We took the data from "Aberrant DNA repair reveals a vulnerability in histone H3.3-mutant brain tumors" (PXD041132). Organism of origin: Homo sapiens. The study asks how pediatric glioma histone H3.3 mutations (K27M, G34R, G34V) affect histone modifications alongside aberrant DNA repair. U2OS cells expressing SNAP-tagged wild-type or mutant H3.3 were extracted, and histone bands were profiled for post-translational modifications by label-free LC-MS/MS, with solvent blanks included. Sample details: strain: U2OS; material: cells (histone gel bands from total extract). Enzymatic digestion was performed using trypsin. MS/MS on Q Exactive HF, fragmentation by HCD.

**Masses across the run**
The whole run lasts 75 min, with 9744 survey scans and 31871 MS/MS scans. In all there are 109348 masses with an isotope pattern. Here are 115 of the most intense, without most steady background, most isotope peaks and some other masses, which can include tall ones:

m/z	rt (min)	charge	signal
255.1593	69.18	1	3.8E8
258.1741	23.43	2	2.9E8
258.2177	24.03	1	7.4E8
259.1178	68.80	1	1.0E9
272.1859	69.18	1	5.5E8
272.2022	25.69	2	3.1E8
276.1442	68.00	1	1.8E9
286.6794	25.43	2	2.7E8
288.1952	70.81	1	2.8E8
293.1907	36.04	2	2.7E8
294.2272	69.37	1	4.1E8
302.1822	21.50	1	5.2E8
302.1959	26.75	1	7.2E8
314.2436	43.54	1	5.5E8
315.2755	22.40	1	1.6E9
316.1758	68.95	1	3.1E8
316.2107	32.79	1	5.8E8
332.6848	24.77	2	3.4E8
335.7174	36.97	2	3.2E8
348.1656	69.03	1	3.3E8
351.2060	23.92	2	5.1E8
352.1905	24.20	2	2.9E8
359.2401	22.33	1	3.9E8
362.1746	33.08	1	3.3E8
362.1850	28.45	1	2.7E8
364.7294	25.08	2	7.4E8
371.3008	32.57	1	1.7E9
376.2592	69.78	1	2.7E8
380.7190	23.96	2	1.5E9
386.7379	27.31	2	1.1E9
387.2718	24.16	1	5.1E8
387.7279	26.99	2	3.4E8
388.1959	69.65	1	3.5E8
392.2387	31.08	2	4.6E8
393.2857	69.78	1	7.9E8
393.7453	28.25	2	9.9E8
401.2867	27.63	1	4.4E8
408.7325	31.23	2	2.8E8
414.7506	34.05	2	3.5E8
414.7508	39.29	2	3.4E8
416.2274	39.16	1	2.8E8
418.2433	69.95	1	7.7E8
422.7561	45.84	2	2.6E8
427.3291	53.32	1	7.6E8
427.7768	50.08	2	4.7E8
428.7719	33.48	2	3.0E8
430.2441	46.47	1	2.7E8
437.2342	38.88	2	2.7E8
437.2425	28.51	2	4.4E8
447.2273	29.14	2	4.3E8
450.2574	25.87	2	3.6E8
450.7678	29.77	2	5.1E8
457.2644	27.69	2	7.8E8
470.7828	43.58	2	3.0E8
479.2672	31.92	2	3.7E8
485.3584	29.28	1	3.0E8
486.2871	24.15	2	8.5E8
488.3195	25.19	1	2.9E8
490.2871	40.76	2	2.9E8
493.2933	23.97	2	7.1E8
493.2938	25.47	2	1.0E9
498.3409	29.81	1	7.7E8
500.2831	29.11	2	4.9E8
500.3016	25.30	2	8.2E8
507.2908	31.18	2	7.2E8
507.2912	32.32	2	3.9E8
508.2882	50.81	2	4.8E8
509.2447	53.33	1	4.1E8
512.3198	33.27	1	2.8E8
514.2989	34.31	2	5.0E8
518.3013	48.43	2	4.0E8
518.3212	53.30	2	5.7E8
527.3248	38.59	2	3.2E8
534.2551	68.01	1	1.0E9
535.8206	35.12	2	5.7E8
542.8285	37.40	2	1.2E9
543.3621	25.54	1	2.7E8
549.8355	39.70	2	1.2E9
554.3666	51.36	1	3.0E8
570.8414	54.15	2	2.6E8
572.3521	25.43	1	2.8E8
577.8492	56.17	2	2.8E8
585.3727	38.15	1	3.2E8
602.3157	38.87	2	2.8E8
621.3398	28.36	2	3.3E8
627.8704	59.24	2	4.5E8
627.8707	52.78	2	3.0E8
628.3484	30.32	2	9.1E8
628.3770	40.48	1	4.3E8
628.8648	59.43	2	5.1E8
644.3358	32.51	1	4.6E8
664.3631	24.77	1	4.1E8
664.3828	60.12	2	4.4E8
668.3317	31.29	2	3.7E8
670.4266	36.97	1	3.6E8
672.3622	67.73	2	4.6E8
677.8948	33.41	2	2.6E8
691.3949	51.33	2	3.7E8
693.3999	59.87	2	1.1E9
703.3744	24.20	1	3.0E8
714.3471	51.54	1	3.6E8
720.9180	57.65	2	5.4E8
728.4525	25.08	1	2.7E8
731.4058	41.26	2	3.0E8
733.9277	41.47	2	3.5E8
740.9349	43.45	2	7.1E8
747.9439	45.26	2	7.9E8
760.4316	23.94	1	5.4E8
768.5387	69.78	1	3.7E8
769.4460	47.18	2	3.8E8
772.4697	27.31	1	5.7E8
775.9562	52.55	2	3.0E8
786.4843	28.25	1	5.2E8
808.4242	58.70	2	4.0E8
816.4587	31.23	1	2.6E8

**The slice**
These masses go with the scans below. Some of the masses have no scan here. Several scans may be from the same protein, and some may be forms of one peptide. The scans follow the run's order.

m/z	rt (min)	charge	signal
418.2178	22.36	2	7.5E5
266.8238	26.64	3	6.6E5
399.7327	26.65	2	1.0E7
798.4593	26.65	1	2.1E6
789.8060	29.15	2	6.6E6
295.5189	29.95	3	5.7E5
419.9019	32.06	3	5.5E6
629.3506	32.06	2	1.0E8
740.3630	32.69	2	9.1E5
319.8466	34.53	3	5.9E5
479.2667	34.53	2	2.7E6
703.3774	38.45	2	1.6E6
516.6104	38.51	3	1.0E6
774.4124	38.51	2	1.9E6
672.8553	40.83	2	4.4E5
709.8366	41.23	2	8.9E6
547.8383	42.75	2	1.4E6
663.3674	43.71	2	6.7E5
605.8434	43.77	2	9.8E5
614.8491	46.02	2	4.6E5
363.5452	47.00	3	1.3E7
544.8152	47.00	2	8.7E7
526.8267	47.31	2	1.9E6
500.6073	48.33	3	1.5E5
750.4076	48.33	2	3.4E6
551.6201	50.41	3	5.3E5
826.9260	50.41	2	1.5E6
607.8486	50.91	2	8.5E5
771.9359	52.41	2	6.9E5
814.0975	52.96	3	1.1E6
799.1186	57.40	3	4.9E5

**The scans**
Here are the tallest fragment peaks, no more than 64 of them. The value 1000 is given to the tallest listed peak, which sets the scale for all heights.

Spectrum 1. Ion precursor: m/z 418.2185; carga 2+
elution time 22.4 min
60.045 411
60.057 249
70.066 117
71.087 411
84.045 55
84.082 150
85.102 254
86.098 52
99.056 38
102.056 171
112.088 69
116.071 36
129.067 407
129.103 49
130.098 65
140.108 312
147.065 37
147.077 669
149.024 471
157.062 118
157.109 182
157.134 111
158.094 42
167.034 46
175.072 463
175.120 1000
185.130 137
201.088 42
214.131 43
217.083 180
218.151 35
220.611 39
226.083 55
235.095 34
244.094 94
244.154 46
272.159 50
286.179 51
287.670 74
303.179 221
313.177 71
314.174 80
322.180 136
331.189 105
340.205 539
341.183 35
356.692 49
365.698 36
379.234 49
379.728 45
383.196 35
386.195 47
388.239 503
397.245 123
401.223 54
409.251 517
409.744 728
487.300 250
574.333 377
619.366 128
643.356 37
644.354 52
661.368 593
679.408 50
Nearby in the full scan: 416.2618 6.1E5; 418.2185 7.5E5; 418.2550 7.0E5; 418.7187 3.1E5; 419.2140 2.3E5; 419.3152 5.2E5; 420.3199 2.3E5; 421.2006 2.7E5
Identified fragments: 60.045 -> a1, 84.045 -> imm(Q-NH3), 112.088 -> imm(R-NH3), 147.077 -> a2, 157.062 -> b2-H2O, 157.109 -> y1-H2O, 158.094 -> y1-NH3, 175.072 -> b2, 175.120 -> y1, 244.094 -> b3-H2O, 287.670 -> y4++, 303.179 -> y2, 322.180 -> y5-H2O++, 331.189 -> y5++, 365.698 -> y6-H2O++, 487.300 -> y3, 574.333 -> y4, 643.356 -> y5-H2O, 661.368 -> y5
Possible sequences: {"SSSSK(prop)QR": "probable"}
From: Protein canopy homolog 3 (CNPY3, Q9BT09)

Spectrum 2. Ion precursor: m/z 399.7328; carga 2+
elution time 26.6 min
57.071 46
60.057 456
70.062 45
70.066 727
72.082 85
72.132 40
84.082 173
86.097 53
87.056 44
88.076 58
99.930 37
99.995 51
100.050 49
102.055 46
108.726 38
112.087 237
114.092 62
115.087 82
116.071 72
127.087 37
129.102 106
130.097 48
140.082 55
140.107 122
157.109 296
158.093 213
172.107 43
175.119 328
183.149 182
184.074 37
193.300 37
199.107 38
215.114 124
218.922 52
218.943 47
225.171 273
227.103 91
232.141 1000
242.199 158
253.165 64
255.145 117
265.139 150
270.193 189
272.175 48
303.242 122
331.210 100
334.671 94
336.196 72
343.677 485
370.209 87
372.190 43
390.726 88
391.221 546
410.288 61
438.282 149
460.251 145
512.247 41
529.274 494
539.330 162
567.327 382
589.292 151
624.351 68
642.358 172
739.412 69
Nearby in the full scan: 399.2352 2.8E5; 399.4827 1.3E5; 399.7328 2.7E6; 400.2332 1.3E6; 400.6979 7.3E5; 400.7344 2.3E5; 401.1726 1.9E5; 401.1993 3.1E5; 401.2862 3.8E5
Identified fragments: 70.066 -> imm(P), 86.097 -> imm(L/I), 102.055 -> imm(E), 112.087 -> imm(R-NH3), 157.109 -> y1-H2O, 158.093 -> y1-NH3, 175.119 -> y1, 215.114 -> y2-NH3, 232.141 -> y2, 242.199 -> a2, 253.165 -> b2-NH3, 265.139 -> y5++, 270.193 -> b2, 390.726 -> parent-H2O++, 391.221 -> parent-NH3++, 410.288 -> a4, 438.282 -> b4, 512.247 -> y5-NH3, 529.274 -> y5, 539.330 -> a5, 567.327 -> b5, 624.351 -> b6, 642.358 -> y6
Possible sequences: {"RIPAEGR": "probable"}
From: Glyoxylate reductase/hydroxypyruvate reductase (GRHPR, Q9UBQ7)

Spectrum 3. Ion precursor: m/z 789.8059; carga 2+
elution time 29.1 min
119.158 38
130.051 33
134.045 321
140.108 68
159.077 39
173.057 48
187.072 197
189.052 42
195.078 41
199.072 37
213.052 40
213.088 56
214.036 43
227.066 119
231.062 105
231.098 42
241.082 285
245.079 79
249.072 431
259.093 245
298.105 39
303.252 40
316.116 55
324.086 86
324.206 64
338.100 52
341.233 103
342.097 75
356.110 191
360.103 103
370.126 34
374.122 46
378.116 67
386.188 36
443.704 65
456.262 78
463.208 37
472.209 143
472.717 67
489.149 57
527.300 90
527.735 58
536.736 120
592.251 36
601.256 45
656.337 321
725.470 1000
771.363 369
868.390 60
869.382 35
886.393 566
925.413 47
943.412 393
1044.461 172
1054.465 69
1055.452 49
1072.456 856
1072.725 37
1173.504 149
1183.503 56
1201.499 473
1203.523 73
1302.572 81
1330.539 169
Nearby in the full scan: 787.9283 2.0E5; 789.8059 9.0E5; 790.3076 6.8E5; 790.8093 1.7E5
Identified fragments: 134.045 -> y1, 159.077 -> int(DA-CO), 173.057 -> int(DG), 187.072 -> int(DA), 227.066 -> int(ED-H2O), 231.062 -> y2-H2O, 231.098 -> int(EE-CO), 241.082 -> int(EE-H2O), 245.079 -> int(ED), 249.072 -> y2, 259.093 -> int(EE), 298.105 -> int(DAE-H2O), 316.116 -> int(DAE), 324.206 -> b2-NH3, 341.233 -> b2, 356.110 -> int(EED-H2O), 360.103 -> y3-H2O, 374.122 -> int(EED), 378.116 -> y3, 386.188 -> b6++, 443.704 -> b7++, 456.262 -> b3, 463.208 -> b8-H2O++, 472.209 -> b8++, 489.149 -> y4-H2O, 527.300 -> b4, 527.735 -> b9-H2O++, 536.736 -> b9++, 592.251 -> b10-H2O++, 601.256 -> b10++, 656.337 -> b5, 771.363 -> b6, 868.390 -> b7-H2O, 886.393 -> b7, 925.413 -> b8-H2O, 943.412 -> b8, 1044.461 -> a9, 1072.456 -> b9, 1173.504 -> a10, 1183.503 -> b10-H2O, 1201.499 -> b10, 1330.539 -> b11
Possible sequences: {"K(prop)RDAEDDGEEEDD": "uncertain", "(prop)-KRDAEDDGEEEDD": "uncertain"}
The site of the modification is ambiguous.
From: Acidic leucine-rich nuclear phosphoprotein 32 family member E (ANP32E, Q9BTT0)

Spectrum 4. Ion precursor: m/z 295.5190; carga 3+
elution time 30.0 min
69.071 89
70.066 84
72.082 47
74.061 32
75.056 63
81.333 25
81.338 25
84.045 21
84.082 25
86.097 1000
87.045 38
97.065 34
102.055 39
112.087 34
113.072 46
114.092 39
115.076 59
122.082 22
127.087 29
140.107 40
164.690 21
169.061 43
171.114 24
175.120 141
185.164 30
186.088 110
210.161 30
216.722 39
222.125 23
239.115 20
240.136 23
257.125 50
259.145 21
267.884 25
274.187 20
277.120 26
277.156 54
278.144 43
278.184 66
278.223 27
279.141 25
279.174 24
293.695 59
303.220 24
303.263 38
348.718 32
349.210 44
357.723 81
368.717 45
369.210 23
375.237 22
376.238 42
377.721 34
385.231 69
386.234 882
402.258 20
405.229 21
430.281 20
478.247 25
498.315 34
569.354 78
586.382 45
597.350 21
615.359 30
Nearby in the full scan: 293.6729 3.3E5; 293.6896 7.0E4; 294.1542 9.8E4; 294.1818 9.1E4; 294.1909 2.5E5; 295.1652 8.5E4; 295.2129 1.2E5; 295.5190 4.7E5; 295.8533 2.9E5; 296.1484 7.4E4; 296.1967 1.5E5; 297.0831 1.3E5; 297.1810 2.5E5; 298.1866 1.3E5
Identified fragments: 84.045 -> imm(Q-NH3), 86.097 -> imm(L/I), 112.087 -> imm(R-NH3), 171.114 -> b2, 175.120 -> y1, 186.088 -> int(GQ), 257.125 -> int(GQA), 293.695 -> y5++, 349.210 -> y6-NH3++, 357.723 -> y6++, 377.721 -> y7-NH3++, 385.231 -> y3-NH3, 386.234 -> y7++, 402.258 -> y3, 498.315 -> y4-NH3, 569.354 -> y5-NH3, 586.382 -> y5
Possible sequences: {"IGQAIARR": "favoured", "LGQAIARR": "outside chance"}
Leucine and isoleucine cannot be told apart here.
From: Glyoxylate reductase/hydroxypyruvate reductase (GRHPR, Q9UBQ7)

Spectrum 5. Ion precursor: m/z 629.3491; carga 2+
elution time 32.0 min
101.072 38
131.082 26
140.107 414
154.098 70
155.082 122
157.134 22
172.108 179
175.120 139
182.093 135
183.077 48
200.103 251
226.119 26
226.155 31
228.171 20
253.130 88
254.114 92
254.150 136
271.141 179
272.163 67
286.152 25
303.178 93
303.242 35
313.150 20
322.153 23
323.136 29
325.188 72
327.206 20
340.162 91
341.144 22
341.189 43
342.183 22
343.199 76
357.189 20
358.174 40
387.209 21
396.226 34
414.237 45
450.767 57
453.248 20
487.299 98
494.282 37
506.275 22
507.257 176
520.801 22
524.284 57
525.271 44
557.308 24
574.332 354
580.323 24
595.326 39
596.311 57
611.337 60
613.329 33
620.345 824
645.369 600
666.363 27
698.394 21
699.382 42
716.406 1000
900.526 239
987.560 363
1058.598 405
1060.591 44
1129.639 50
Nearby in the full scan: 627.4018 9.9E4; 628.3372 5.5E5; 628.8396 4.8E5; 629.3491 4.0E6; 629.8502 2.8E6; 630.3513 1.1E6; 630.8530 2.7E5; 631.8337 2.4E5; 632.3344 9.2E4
Identified fragments: 101.072 -> a1, 172.108 -> a2, 175.120 -> y1, 182.093 -> b2-H2O, 183.077 -> b2-NH3, 200.103 -> b2, 253.130 -> b3-H2O, 254.114 -> b3-NH3, 254.150 -> int(SK(prop)-H2O), 271.141 -> b3, 272.163 -> int(SK(prop)), 286.152 -> y2-NH3, 303.178 -> y2, 325.188 -> int(ASK(prop)-H2O), 327.206 -> int(K(prop)AA), 340.162 -> b4-H2O, 341.144 -> b4-NH3, 343.199 -> int(ASK(prop)), 358.174 -> b4, 414.237 -> int(AASK(prop)), 450.767 -> y7++, 487.299 -> y3, 494.282 -> y8++, 520.801 -> y9-H2O++, 524.284 -> b5-H2O, 525.271 -> b5-NH3, 557.308 -> y4-NH3, 574.332 -> y4, 595.326 -> b6-H2O, 596.311 -> b6-NH3, 613.329 -> b6, 620.345 -> parent-H2O++, 645.369 -> y5, 666.363 -> b7-H2O, 698.394 -> y6-H2O, 699.382 -> y6-NH3, 716.406 -> y6, 900.526 -> y7, 987.560 -> y8, 1058.598 -> y9, 1129.639 -> y10
Possible sequences: {"QAASK(prop)AASK(prop)QR": "probable"}
From: Nuclear ubiquitous casein and cyclin-dependent kinase substrate 1 (NUCKS1, Q9H1E3)

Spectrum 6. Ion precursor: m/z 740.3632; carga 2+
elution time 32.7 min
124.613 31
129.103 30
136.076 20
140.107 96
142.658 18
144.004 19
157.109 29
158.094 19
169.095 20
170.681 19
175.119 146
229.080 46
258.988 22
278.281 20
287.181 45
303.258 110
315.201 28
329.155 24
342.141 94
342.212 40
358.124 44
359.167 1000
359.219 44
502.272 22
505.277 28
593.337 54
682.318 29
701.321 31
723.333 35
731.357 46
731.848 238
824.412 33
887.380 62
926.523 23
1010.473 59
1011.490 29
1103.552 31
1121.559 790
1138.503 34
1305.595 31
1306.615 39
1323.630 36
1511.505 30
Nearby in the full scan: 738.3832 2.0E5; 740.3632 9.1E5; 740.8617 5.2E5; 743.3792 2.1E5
Identified fragments: 136.076 -> imm(Y), 157.109 -> y1-H2O, 158.094 -> y1-NH3, 175.119 -> y1, 342.141 -> b3-NH3, 342.212 -> y2-NH3, 359.167 -> b3, 505.277 -> y3-NH3, 593.337 -> y4, 701.321 -> b7, 731.357 -> parent-H2O++, 731.848 -> parent-NH3++, 887.380 -> b9, 1103.552 -> y10-H2O, 1121.559 -> y10, 1305.595 -> b12, 1306.615 -> y12-NH3, 1323.630 -> y12
Possible sequences: {"RSDPGTSGEAYK(prop)R": "uncertain"}
From: Presenilin-associated rhomboid-like protein, mitochondrial (PARL, Q9H300), if the peptide is right

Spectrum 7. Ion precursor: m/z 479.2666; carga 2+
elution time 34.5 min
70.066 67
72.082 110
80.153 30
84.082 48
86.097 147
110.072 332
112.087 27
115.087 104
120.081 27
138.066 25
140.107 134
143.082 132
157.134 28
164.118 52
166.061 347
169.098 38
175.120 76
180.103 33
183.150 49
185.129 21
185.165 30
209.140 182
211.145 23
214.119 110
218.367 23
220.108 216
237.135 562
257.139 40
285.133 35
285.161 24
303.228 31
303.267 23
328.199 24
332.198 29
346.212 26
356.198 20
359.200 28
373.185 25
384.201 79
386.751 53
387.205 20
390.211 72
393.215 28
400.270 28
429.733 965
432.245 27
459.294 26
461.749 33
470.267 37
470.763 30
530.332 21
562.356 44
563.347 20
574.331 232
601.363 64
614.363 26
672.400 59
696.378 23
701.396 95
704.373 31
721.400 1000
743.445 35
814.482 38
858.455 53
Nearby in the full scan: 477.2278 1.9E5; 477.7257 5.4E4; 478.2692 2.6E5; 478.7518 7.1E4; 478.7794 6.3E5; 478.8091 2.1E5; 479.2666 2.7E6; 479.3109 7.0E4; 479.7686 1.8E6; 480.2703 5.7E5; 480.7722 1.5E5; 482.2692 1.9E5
Identified fragments: 72.082 -> imm(V), 110.072 -> imm(H), 112.087 -> imm(R-NH3), 120.081 -> imm(F), 175.120 -> y1, 209.140 -> a2, 237.135 -> b2, 257.139 -> int(HF-CO), 285.133 -> int(HF), 332.198 -> int(FK(prop)), 373.185 -> y3-NH3, 384.201 -> b3, 390.211 -> y3, 429.733 -> y6++, 470.267 -> parent-H2O++, 574.331 -> y4, 704.373 -> y5-NH3, 721.400 -> y5, 858.455 -> y6
Possible sequences: {"VHFK(prop)NTR": "probable"}
From: Large ribosomal subunit protein uL22 (RPL17, P18621)

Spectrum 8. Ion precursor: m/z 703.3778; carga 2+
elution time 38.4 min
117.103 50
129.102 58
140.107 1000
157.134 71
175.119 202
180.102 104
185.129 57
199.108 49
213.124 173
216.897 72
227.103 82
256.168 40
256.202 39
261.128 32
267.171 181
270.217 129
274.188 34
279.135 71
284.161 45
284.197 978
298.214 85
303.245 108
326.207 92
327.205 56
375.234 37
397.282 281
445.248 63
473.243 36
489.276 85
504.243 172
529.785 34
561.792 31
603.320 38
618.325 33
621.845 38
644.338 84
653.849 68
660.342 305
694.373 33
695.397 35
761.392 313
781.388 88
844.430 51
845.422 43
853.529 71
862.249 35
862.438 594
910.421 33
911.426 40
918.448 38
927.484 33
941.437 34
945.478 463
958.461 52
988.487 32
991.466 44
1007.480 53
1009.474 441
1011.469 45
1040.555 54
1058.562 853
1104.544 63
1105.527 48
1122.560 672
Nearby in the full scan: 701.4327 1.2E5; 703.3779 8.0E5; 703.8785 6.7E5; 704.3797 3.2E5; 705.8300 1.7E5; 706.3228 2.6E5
Identified fragments: 175.119 -> y1, 256.202 -> a2, 261.128 -> int(LM(ox)), 267.171 -> b2-NH3, 270.217 -> int(K(prop)L-CO), 274.188 -> y2, 284.197 -> b2, 298.214 -> int(K(prop)L), 375.234 -> y3, 397.282 -> b3, 445.248 -> int(K(prop)LM(ox)), 489.276 -> y4, 603.320 -> y5, 621.845 -> y11-CH4SO++, 653.849 -> y11++, 660.342 -> y6, 694.373 -> parent-H2O++, 761.392 -> y7, 844.430 -> y8-H2O, 862.438 -> y8, 945.478 -> y9-CH4SO, 991.466 -> y9-H2O, 1009.474 -> y9, 1058.562 -> y10-CH4SO, 1104.544 -> y10-H2O, 1105.527 -> y10-NH3, 1122.560 -> y10
Possible sequences: {"VK(prop)LM(ox)TTGNNTVR": "probable"}
From: Ubiquitin-conjugating enzyme E2 Z (UBE2Z, Q9H832)

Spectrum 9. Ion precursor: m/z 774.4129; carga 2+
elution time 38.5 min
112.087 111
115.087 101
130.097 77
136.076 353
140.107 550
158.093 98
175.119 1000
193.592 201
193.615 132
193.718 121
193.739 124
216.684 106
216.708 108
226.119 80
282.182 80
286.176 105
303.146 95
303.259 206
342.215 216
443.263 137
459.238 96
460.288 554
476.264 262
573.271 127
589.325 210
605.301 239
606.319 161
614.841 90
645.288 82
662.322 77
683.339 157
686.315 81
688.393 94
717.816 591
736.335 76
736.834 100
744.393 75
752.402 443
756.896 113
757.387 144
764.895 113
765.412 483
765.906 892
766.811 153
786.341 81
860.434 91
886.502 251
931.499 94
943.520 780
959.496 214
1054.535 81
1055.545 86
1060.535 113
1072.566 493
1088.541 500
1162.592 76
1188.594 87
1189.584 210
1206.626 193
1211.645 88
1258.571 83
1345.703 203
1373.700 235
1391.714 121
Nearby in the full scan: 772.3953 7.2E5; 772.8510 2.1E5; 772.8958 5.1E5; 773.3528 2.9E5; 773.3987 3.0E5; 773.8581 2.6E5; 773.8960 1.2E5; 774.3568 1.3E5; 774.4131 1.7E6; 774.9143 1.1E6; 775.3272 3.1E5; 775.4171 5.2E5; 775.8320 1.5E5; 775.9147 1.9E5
Identified fragments: 112.087 -> imm(R-NH3), 136.076 -> imm(Y), 158.093 -> y1-NH3, 175.119 -> y1, 286.176 -> int(TK(prop)), 342.215 -> y2-NH3, 443.263 -> y3-NH3, 459.238 -> b4-NH3, 460.288 -> y3, 476.264 -> b4, 589.325 -> y4, 605.301 -> b5, 606.319 -> y10-NH3++, 614.841 -> y10++, 645.288 -> b6-NH3, 662.322 -> b6, 688.393 -> y5, 765.412 -> parent-H2O++, 765.906 -> parent-NH3++, 860.434 -> b8, 886.502 -> y7, 931.499 -> a9, 943.520 -> y8, 959.496 -> b9, 1054.535 -> y9-H2O, 1055.545 -> y9-NH3, 1072.566 -> y9, 1088.541 -> b10, 1189.584 -> b11, 1211.645 -> y10-NH3, 1373.700 -> b12, 1391.714 -> y11
Possible sequences: {"VGYREGPTVETK(prop)R": "probable"}
From: Uncharacterized protein KIAA1143 (KIAA1143, Q96AT1)

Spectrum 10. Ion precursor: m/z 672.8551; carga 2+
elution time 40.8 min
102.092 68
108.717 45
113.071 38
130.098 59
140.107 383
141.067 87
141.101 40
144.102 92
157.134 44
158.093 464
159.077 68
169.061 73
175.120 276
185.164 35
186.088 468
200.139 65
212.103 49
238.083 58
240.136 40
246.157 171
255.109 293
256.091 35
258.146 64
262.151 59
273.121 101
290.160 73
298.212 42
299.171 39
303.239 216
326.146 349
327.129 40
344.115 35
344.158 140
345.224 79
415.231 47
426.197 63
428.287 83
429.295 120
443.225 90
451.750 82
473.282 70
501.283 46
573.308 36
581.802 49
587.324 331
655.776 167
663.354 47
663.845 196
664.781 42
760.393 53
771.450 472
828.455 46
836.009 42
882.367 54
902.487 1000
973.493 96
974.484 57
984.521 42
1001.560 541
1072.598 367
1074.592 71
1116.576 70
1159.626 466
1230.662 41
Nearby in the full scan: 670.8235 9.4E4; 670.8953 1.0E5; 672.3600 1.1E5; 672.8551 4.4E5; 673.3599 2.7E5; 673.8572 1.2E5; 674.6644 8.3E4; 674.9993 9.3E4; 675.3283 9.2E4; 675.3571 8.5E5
Identified fragments: 141.067 -> int(AS-H2O), 158.093 -> a2, 159.077 -> int(AS), 169.061 -> b2-NH3, 175.120 -> y1, 186.088 -> b2, 240.136 -> int(SAV-H2O), 246.157 -> y2, 255.109 -> b3-H2O, 256.091 -> b3-NH3, 258.146 -> int(SAV), 273.121 -> b3, 299.171 -> int(K(prop)N), 326.146 -> b4-H2O, 327.129 -> b4-NH3, 344.158 -> b4, 345.224 -> y3, 415.231 -> a5, 426.197 -> b5-NH3, 443.225 -> b5, 451.750 -> y7++, 473.282 -> y4, 501.283 -> y8++, 587.324 -> y5, 771.450 -> y6, 902.487 -> y7, 1001.560 -> y8, 1072.598 -> y9, 1159.626 -> y10, 1230.662 -> y11
Possible sequences: {"NASAVMK(prop)NQVAR": "probable"}
From: Runt-related transcription factor 2 (RUNX2, Q13950) (or a close relative)

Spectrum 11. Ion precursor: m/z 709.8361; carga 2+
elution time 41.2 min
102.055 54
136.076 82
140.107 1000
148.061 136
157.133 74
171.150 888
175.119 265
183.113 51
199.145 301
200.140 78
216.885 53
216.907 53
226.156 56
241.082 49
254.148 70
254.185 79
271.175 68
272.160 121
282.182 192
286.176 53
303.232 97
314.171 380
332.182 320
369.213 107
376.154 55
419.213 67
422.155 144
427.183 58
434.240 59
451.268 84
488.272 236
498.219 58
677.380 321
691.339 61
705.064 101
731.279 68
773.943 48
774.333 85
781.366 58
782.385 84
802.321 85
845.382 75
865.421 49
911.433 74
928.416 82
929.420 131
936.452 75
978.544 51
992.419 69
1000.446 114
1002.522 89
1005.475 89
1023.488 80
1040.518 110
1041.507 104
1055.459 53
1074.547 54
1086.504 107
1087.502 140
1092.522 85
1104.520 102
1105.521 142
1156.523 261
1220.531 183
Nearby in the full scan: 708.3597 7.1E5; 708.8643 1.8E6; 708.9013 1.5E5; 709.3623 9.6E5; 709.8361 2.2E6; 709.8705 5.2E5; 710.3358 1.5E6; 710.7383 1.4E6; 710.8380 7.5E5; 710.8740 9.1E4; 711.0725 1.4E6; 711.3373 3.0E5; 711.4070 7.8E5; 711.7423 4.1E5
Identified fragments: 102.055 -> imm(E), 148.061 -> y1, 171.150 -> a2, 199.145 -> b2, 286.176 -> a3, 314.171 -> b3, 376.154 -> int(DLM(ox)), 782.385 -> b7, 845.382 -> y7, 928.416 -> y8-CH4SO, 992.419 -> y8, 1041.507 -> y9-CH4SO, 1087.502 -> y9-H2O, 1220.531 -> y10
Possible sequences: {"VVDLM(ox)AHMASK(lac)E": "favoured"}
From: Glyceraldehyde-3-phosphate dehydrogenase (GAPDH, P04406), if the peptide is right

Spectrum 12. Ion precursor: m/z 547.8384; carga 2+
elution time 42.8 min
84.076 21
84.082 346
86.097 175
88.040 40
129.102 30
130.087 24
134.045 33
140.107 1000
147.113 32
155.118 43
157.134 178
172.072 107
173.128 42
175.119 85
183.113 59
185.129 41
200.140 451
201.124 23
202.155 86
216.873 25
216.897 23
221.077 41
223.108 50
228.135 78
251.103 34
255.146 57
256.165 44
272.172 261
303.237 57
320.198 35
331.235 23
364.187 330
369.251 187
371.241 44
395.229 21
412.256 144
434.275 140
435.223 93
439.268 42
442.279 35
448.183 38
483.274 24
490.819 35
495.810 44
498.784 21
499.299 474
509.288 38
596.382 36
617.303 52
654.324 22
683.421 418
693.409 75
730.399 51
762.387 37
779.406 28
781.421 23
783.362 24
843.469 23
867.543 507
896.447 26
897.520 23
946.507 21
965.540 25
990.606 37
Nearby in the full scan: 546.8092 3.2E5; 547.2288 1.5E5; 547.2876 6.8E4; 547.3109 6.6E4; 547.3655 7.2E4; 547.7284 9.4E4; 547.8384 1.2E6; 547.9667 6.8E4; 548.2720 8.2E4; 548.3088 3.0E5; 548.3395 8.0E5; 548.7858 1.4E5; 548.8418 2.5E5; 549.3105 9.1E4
Identified fragments: 86.097 -> imm(L/I), 175.119 -> y1, 200.140 -> a2, 228.135 -> b2, 255.146 -> y2-NH3, 272.172 -> y2, 369.251 -> int(K(prop)K(prop)), 371.241 -> y3, 395.229 -> b3-NH3, 412.256 -> b3, 434.275 -> y7++, 442.279 -> y4, 490.819 -> y8++, 499.299 -> y5, 596.382 -> b4, 683.421 -> y6, 867.543 -> y7
Possible sequences: {"NIK(prop)K(prop)GAVPR": "probable"}
From: Protein deacetylase HDAC6 (HDAC6, Q9UBN7)

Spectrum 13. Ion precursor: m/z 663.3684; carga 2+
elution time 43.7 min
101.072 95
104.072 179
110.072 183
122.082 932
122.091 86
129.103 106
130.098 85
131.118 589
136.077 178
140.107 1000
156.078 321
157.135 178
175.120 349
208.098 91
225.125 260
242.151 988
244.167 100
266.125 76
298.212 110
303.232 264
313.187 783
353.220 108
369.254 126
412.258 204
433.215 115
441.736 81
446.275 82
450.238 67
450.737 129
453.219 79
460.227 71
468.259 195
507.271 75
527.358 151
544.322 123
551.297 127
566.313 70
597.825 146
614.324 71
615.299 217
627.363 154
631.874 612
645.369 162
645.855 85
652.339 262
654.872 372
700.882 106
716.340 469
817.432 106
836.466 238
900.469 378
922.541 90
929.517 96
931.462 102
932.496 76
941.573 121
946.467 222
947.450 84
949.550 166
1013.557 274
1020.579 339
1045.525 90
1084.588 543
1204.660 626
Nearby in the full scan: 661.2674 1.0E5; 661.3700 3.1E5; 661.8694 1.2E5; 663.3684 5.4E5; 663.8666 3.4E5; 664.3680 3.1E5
Identified fragments: 101.072 -> imm(Q), 110.072 -> imm(H), 156.078 -> y1, 225.125 -> b2-NH3, 242.151 -> b2, 266.125 -> y2-H2O, 313.187 -> b3, 369.254 -> int(ALK(prop)), 433.215 -> int(K(prop)TM(ox)), 441.736 -> y6-H2O++, 450.737 -> y6++, 460.227 -> int(M(ox)K(prop)Q), 468.259 -> y3, 507.271 -> y7++, 551.297 -> y4-CH4SO, 597.825 -> y9-H2O++, 615.299 -> y4, 716.340 -> y5, 836.466 -> y6-CH4SO, 900.469 -> y6, 949.550 -> y7-CH4SO, 1013.557 -> y7, 1084.588 -> y8
Possible sequences: {"LQALK(prop)TM(ox)K(prop)QH": "probable"}
From: CAAX prenyl protease 1 homolog (ZMPSTE24, O75844)

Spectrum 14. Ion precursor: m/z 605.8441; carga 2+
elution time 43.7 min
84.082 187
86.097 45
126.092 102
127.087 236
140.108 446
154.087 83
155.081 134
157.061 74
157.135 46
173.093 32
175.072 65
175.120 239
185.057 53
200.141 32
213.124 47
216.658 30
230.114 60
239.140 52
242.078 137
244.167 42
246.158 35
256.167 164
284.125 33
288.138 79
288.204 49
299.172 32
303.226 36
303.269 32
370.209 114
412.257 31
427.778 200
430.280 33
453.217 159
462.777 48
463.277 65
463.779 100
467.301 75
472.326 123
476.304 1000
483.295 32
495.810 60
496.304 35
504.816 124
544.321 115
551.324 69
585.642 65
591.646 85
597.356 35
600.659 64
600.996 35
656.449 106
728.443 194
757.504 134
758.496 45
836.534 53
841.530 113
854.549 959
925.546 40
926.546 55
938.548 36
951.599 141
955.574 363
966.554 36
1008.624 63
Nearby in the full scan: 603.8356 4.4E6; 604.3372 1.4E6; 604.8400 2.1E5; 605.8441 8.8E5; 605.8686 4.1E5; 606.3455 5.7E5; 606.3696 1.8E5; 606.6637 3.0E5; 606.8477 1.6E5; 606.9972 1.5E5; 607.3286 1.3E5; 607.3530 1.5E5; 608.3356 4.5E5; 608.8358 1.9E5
Identified fragments: 86.097 -> imm(L/I), 127.087 -> int(GP-CO), 155.081 -> int(GP), 175.072 -> a2, 175.120 -> y1, 185.057 -> b2-H2O, 242.078 -> b3-H2O, 288.204 -> y2, 427.778 -> y6++, 467.301 -> y7-H2O++, 472.326 -> y3, 476.304 -> y7++, 495.810 -> y8-H2O++, 496.304 -> y8-NH3++, 504.816 -> y8++, 656.449 -> y4, 836.534 -> y6-H2O, 854.549 -> y6, 951.599 -> y7, 1008.624 -> y8
Possible sequences: {"DSGPPTK(prop)K(prop)IR": "probable"}
From: Nuclear ubiquitous casein and cyclin-dependent kinase substrate 1 (NUCKS1, Q9H1E3)

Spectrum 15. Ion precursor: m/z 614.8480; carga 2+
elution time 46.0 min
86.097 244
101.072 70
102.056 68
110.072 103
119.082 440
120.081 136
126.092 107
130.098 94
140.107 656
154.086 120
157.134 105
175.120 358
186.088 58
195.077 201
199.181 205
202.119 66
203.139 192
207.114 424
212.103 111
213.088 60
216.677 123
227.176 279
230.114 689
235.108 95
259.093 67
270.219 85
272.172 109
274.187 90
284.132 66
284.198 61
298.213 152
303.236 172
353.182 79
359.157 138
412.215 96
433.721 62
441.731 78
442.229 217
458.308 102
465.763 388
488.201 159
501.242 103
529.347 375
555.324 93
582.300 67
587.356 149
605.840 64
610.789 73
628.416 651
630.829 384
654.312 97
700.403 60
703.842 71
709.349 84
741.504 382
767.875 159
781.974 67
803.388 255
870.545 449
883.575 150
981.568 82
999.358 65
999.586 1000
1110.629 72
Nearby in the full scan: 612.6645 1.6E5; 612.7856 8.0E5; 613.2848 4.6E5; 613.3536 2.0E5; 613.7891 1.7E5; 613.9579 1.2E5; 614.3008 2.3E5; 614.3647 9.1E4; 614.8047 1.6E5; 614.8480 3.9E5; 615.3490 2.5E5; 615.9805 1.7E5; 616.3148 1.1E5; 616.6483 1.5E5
Identified fragments: 86.097 -> imm(L/I), 101.072 -> imm(Q), 102.056 -> imm(E), 175.120 -> y1, 202.119 -> a2, 212.103 -> b2-H2O, 213.088 -> b2-NH3, 230.114 -> b2, 259.093 -> int(EE), 274.187 -> y2, 284.198 -> int(K(prop)V), 359.157 -> b3, 458.308 -> y3, 488.201 -> b4, 529.347 -> y4, 555.324 -> y9-H2O++, 605.840 -> parent-H2O++, 628.416 -> y5, 741.504 -> y6, 870.545 -> y7, 981.568 -> y8-H2O, 999.586 -> y8, 1110.629 -> y9-NH3
Possible sequences: {"TQEEIVAK(prop)VR": "probable"}
From: Protein disulfide-isomerase A4 (PDIA4, P13667)

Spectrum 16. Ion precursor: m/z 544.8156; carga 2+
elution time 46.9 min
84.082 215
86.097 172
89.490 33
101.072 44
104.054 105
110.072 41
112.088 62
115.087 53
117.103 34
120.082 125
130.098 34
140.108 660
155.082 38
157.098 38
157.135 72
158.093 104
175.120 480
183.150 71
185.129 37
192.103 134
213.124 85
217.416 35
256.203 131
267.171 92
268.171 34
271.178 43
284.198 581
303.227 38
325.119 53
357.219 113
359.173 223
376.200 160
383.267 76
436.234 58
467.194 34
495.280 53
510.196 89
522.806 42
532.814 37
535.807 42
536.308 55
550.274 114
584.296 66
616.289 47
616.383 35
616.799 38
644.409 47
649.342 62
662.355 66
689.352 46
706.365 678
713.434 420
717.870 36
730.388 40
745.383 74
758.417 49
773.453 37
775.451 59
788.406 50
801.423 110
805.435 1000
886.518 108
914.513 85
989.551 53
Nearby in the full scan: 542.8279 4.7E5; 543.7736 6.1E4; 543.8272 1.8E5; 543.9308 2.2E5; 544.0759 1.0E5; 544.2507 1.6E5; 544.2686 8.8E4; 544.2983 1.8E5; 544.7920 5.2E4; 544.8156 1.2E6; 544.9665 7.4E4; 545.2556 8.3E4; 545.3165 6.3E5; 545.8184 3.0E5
Identified fragments: 112.088 -> imm(R-NH3), 120.082 -> imm(F), 157.098 -> int(VG), 158.093 -> y1-NH3, 175.120 -> y1, 256.203 -> a2, 267.171 -> b2-NH3, 284.198 -> b2, 383.267 -> b3, 436.234 -> y4, 495.280 -> y9++, 535.807 -> parent-H2O++, 536.308 -> parent-NH3++, 550.274 -> y5, 649.342 -> y6, 706.365 -> y7, 788.406 -> y8-NH3, 805.435 -> y8, 886.518 -> a9, 914.513 -> b9, 989.551 -> y9
Possible sequences: {"VK(prop)VGVNGFGR": "probable"}
From: Glyceraldehyde-3-phosphate dehydrogenase (GAPDH, P04406)

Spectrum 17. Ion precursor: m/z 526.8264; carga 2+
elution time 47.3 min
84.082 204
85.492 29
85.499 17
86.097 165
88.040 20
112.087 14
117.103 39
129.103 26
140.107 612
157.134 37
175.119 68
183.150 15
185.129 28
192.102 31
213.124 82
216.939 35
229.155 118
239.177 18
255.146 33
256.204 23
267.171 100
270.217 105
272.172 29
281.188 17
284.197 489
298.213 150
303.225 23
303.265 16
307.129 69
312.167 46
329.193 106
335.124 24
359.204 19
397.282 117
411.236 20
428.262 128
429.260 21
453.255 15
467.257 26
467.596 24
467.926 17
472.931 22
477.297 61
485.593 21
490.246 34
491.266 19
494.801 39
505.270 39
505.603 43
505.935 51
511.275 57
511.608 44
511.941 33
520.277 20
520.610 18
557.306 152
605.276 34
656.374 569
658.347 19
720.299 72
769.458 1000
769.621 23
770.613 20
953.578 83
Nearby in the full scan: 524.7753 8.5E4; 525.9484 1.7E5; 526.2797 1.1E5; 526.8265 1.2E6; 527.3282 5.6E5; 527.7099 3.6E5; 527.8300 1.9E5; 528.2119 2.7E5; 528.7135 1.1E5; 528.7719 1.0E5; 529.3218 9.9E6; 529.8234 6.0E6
Identified fragments: 86.097 -> imm(L/I), 112.087 -> imm(R-NH3), 175.119 -> y1, 255.146 -> y2-NH3, 256.204 -> a2, 267.171 -> b2-NH3, 270.217 -> int(K(prop)I-CO), 272.172 -> y2, 284.197 -> b2, 298.213 -> int(K(prop)I), 312.167 -> y3-NH3, 329.193 -> y3, 397.282 -> b3, 411.236 -> y4-NH3, 428.262 -> y4, 477.297 -> y8++, 557.306 -> y5, 656.374 -> y6, 769.458 -> y7, 953.578 -> y8
Possible sequences: {"VK(prop)IVEVGPR": "probable"}
From: 3-hydroxy-3-methylglutaryl-CoA lyase, cytoplasmic (HMGCLL1, Q8TB92) (or a close relative)

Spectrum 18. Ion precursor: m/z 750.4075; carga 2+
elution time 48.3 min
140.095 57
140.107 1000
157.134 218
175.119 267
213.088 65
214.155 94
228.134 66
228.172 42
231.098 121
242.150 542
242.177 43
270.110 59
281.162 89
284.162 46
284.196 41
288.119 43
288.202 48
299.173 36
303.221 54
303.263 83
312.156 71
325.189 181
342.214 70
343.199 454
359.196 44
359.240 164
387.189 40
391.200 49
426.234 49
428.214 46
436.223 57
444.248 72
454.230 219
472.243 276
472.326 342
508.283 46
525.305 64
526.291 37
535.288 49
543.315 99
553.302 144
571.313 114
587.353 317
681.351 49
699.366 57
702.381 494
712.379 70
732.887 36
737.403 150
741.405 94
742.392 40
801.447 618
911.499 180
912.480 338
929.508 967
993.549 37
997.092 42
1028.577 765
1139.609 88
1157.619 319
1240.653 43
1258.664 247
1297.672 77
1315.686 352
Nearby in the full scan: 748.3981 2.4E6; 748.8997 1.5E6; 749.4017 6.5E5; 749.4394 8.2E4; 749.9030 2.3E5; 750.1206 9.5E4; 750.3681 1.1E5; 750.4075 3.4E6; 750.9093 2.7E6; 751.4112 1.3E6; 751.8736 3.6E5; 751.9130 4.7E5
Identified fragments: 157.134 -> a1, 175.119 -> y1, 213.088 -> int(TE-H2O), 214.155 -> a2, 228.134 -> int(VQ), 231.098 -> int(TE), 242.150 -> b2, 270.110 -> int(GTE-H2O), 288.119 -> int(GTE), 325.189 -> b3-H2O, 342.214 -> y2-NH3, 343.199 -> b3, 359.240 -> y2, 387.189 -> int(GTEV), 444.248 -> a4, 454.230 -> b4-H2O, 472.243 -> b4, 472.326 -> y3, 543.315 -> a5, 553.302 -> b5-H2O, 571.313 -> b5, 587.353 -> y4, 699.366 -> b6, 702.381 -> y5, 741.405 -> parent-H2O++, 801.447 -> y6, 911.499 -> y7-H2O, 912.480 -> y7-NH3, 929.508 -> y7, 1028.577 -> y8, 1139.609 -> y9-H2O, 1157.619 -> y9, 1240.653 -> y10-H2O, 1258.664 -> y10, 1297.672 -> y11-H2O, 1315.686 -> y11
Possible sequences: {"K(prop)GTEVQVDDIK(prop)R": "probable"}
From: RuvB-like 2 (RUVBL2, Q9Y230)

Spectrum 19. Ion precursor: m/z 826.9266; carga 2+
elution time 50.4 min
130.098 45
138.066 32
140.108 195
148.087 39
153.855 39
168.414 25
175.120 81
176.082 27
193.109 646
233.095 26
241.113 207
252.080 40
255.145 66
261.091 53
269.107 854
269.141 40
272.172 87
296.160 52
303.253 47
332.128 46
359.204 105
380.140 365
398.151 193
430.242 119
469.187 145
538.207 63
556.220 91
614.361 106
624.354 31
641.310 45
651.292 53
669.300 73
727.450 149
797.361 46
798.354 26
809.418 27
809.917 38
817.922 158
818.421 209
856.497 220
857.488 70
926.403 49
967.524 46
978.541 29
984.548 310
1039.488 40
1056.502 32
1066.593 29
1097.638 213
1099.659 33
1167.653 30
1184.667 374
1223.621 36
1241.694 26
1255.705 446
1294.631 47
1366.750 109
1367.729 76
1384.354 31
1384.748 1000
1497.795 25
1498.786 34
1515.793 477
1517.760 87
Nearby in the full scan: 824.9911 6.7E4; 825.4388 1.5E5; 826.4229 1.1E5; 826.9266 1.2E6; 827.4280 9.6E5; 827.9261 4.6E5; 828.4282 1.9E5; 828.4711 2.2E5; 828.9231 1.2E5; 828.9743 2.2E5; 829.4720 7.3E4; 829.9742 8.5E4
Identified fragments: 175.120 -> y1, 233.095 -> int(ME-CO), 241.113 -> a2, 255.145 -> y2-NH3, 261.091 -> int(ME), 269.107 -> b2, 272.172 -> y2, 332.128 -> int(MEA), 359.204 -> y3, 380.140 -> b3-H2O, 398.151 -> b3, 430.242 -> y4, 469.187 -> b4, 538.207 -> b5-H2O, 556.220 -> b5, 614.361 -> y5, 641.310 -> a6, 651.292 -> b6-H2O, 669.300 -> b6, 727.450 -> y6, 797.361 -> b7, 817.922 -> parent-H2O++, 818.421 -> parent-NH3++, 856.497 -> y7, 926.403 -> b8, 967.524 -> y8-NH3, 984.548 -> y8, 1039.488 -> b9, 1097.638 -> y9, 1167.653 -> y10-NH3, 1184.667 -> y10, 1223.621 -> b10, 1255.705 -> y11, 1294.631 -> b11, 1366.750 -> y12-H2O, 1367.729 -> y12-NH3, 1384.748 -> y12, 1497.795 -> y13-H2O, 1498.786 -> y13-H2O 13C, 1515.793 -> y13
Possible sequences: {"HMEASLQELK(prop)ASPR": "probable"}
From: Insulin-like growth factor-binding protein 5 (IGFBP5, P24593)

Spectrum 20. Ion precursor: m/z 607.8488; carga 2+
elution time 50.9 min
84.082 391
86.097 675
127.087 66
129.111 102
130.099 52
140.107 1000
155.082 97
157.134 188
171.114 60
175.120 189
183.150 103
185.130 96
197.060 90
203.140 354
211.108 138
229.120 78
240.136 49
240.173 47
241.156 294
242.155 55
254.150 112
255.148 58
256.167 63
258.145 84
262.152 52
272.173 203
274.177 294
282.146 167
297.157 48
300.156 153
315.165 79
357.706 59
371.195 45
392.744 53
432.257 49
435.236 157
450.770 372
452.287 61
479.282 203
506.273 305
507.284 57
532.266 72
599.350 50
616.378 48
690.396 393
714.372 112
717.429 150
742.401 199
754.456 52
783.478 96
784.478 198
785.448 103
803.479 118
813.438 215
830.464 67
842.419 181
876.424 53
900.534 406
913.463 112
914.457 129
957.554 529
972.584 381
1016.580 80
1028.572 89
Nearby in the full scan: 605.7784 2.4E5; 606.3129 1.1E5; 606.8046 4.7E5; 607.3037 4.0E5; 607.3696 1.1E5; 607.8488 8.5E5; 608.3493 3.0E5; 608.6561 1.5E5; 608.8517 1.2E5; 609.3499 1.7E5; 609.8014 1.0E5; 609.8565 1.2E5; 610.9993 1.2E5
Identified fragments: 86.097 -> imm(L/I), 175.120 -> y1, 240.136 -> b3-H2O, 255.148 -> y2-NH3, 258.145 -> b3, 272.173 -> y2, 297.157 -> b4-H2O, 315.165 -> b4, 435.236 -> y3, 450.770 -> y7++, 452.287 -> int(GPIK(prop)), 479.282 -> y8++, 506.273 -> y4, 690.396 -> y5, 803.479 -> y6, 900.534 -> y7, 957.554 -> y8
Possible sequences: {"SGLGPIK(prop)AYPR": "probable"}
From: Zinc finger protein 385A (ZNF385A, Q96PM9)

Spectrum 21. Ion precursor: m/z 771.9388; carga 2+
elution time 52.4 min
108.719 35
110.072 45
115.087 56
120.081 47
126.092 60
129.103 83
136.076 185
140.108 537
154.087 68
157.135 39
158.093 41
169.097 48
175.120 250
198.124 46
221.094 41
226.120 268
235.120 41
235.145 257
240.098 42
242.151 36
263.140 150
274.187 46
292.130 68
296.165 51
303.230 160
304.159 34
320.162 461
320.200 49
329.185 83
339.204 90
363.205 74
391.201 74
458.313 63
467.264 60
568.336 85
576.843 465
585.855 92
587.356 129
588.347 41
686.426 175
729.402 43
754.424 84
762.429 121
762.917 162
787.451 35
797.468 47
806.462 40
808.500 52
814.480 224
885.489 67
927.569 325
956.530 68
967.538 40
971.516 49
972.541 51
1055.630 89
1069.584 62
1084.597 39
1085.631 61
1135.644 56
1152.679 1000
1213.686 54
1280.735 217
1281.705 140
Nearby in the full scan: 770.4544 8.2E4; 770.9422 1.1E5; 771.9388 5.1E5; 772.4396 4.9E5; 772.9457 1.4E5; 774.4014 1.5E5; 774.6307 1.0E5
Identified fragments: 136.076 -> imm(Y), 158.093 -> y1-NH3, 169.097 -> int(AP), 175.120 -> y1, 198.124 -> int(PQ-CO), 221.094 -> int(YG), 226.120 -> int(PQ), 235.145 -> a2, 242.151 -> int(QL), 263.140 -> b2, 274.187 -> y2, 292.130 -> int(YGA), 320.162 -> b3, 339.204 -> int(PQL), 363.205 -> a4, 391.201 -> b4, 458.313 -> y3, 467.264 -> int(PQLQ), 568.336 -> y9-NH3++, 576.843 -> y9++, 587.356 -> y4, 686.426 -> y5, 729.402 -> b7, 797.468 -> y6-NH3, 814.480 -> y6, 927.569 -> y7, 956.530 -> b9, 1055.630 -> y8, 1135.644 -> y9-NH3, 1152.679 -> y9, 1280.735 -> y11
Possible sequences: {"VYGAPQLQVEK(prop)VR": "probable"}
From: Alpha-1,3-mannosyl-glycoprotein 2-beta-N-acetylglucosaminyltransferase (MGAT1, P26572)

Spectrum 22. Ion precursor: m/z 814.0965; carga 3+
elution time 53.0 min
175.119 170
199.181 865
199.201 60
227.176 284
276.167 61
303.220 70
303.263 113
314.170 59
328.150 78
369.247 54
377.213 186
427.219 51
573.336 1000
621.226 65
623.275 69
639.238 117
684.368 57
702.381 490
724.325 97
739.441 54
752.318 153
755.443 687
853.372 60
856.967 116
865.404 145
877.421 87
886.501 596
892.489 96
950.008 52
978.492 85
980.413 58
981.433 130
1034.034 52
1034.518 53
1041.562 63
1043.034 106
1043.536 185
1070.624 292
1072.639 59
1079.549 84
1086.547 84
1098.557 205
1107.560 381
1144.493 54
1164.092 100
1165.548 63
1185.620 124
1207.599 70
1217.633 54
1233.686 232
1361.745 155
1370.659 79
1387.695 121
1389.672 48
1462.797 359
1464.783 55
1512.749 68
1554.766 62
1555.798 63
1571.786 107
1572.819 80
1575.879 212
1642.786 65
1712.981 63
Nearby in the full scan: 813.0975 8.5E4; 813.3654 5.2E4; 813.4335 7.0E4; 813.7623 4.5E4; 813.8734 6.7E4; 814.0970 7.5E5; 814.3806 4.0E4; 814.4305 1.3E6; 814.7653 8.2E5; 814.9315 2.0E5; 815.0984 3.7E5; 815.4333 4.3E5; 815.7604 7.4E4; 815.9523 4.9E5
Identified fragments: 175.119 -> y1, 199.181 -> a2, 227.176 -> b2, 276.167 -> y2, 314.170 -> int(K(prop)E), 377.213 -> y3, 427.219 -> int(EPVT), 573.336 -> y5, 684.368 -> y6-H2O, 702.381 -> y6, 856.967 -> y13++, 865.404 -> b8, 886.501 -> y7, 892.489 -> y14++, 950.008 -> y15++, 978.492 -> b9, 1034.034 -> y17-H2O++, 1034.518 -> y17-NH3++, 1043.034 -> y17++, 1043.536 -> y17++ 13C, 1070.624 -> y8, 1079.549 -> b10, 1098.557 -> y18-H2O++, 1107.560 -> y18++, 1164.092 -> y19++, 1207.599 -> b11, 1233.686 -> y9, 1361.745 -> y10, 1370.659 -> b12, 1462.797 -> y11, 1554.766 -> b13, 1575.879 -> y12
Possible sequences: {"LLEGEDAHLTQYK(prop)K(prop)EPVTTR": "probable"}
From: Keratin, type I cytoskeletal 17 (KRT17, Q04695) (or a close relative), a common contaminant

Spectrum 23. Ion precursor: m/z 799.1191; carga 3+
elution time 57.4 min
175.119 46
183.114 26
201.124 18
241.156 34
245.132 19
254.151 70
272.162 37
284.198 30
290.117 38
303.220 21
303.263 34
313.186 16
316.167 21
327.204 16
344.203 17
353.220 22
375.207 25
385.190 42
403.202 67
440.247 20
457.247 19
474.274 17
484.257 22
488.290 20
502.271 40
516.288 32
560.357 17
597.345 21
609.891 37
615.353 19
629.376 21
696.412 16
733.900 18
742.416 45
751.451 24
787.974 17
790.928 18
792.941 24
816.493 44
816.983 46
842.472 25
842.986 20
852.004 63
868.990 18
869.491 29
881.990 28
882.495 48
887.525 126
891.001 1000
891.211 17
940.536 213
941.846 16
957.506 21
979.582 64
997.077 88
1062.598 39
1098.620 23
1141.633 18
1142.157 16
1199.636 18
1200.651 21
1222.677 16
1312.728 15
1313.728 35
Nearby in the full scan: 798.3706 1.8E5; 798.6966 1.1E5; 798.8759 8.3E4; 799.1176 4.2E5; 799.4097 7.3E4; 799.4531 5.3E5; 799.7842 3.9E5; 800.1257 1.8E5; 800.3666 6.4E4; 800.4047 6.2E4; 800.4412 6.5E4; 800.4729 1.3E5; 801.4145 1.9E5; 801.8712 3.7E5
Identified fragments: 175.119 -> y1, 183.114 -> b2-H2O, 201.124 -> b2, 245.132 -> int(ML), 254.151 -> b3-H2O, 272.162 -> b3, 284.198 -> int(VK(prop)), 290.117 -> int(SAM), 316.167 -> int(AML), 344.203 -> int(MLV), 375.207 -> a4, 385.190 -> b4-H2O, 403.202 -> b4, 488.290 -> a5, 516.288 -> b5, 597.345 -> b6-H2O, 615.353 -> b6, 733.900 -> y12-NH3++, 742.416 -> y12++, 792.941 -> y13++, 842.472 -> y14++, 842.986 -> b15-H2O++, 852.004 -> b15++, 881.990 -> y15-H2O++, 882.495 -> y15-NH3++, 891.001 -> y15++, 940.536 -> y16++, 957.506 -> y8-NH3, 997.077 -> y17++, 1062.598 -> y18++, 1141.633 -> y20++
Possible sequences: {"LSAMLVPVTPEVK(prop)PK(prop)RTSSSR": "probable"}
From: High mobility group nucleosome-binding domain-containing protein 5 (HMGN5, P82970)

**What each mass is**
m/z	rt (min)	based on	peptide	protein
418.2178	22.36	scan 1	SSSSK(prop)QR	CNPY3
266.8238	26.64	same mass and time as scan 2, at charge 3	RIPAEGR	GRHPR
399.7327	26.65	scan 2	RIPAEGR	GRHPR
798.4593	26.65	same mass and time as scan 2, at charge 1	RIPAEGR	GRHPR
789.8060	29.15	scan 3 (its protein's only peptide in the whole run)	K(prop)RDAEDDGEEEDD (site uncertain)	ANP32E (rests on one peptide)
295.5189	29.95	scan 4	IGQAIARR (I or L uncertain)	GRHPR
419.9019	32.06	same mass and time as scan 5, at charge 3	QAASK(prop)AASK(prop)QR	NUCKS1
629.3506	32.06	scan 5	QAASK(prop)AASK(prop)QR	NUCKS1
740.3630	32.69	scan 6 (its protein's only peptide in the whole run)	RSDPGTSGEAYK(prop)R (only a guess)	PARL, if the peptide is right (rests on one peptide)
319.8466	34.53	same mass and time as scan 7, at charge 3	VHFK(prop)NTR	RPL17
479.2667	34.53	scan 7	VHFK(prop)NTR	RPL17
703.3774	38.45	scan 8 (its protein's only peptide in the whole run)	VK(prop)LM(ox)TTGNNTVR	UBE2Z (rests on one peptide)
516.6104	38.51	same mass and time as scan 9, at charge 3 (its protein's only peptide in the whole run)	VGYREGPTVETK(prop)R	KIAA1143 (rests on one peptide)
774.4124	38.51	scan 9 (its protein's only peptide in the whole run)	VGYREGPTVETK(prop)R	KIAA1143 (rests on one peptide)
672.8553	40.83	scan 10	NASAVMK(prop)NQVAR	RUNX2 (or a close relative)
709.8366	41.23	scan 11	VVDLM(ox)AHMASK(lac)E (uncertain)	GAPDH, if the peptide is right
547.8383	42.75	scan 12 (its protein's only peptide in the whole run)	NIK(prop)K(prop)GAVPR	HDAC6 (rests on one peptide)
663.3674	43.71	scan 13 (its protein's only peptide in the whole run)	LQALK(prop)TM(ox)K(prop)QH	ZMPSTE24 (rests on one peptide)
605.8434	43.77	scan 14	DSGPPTK(prop)K(prop)IR	NUCKS1
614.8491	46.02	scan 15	TQEEIVAK(prop)VR	PDIA4
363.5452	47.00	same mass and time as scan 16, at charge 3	VK(prop)VGVNGFGR	GAPDH
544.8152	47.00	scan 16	VK(prop)VGVNGFGR	GAPDH
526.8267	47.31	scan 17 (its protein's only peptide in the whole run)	VK(prop)IVEVGPR	HMGCLL1 (or a close relative) (rests on one peptide)
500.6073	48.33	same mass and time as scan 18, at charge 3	K(prop)GTEVQVDDIK(prop)R	RUVBL2
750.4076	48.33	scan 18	K(prop)GTEVQVDDIK(prop)R	RUVBL2
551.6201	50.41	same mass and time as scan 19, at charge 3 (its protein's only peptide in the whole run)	HMEASLQELK(prop)ASPR	IGFBP5 (rests on one peptide)
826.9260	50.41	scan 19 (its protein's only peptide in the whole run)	HMEASLQELK(prop)ASPR	IGFBP5 (rests on one peptide)
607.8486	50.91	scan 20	SGLGPIK(prop)AYPR	ZNF385A
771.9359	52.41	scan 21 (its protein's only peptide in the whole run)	VYGAPQLQVEK(prop)VR	MGAT1 (rests on one peptide)
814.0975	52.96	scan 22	LLEGEDAHLTQYK(prop)K(prop)EPVTTR	KRT17 (or a close relative), a contaminant
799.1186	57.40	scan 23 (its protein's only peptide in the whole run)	LSAMLVPVTPEVK(prop)PK(prop)RTSSSR	HMGN5 (rests on one peptide)

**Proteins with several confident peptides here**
- Scans 2 and 4: 2 peptides of Glyoxylate reductase/hydroxypyruvate reductase (GRHPR, Q9UBQ7). These scans cover residues 14-20 and 164-171 of its 328 residues.
- Scans 5 and 14: 2 peptides of Nuclear ubiquitous casein and cyclin-dependent kinase substrate 1 (NUCKS1, Q9H1E3). These scans cover residues 29-38 and 94-104 of its 243 residues.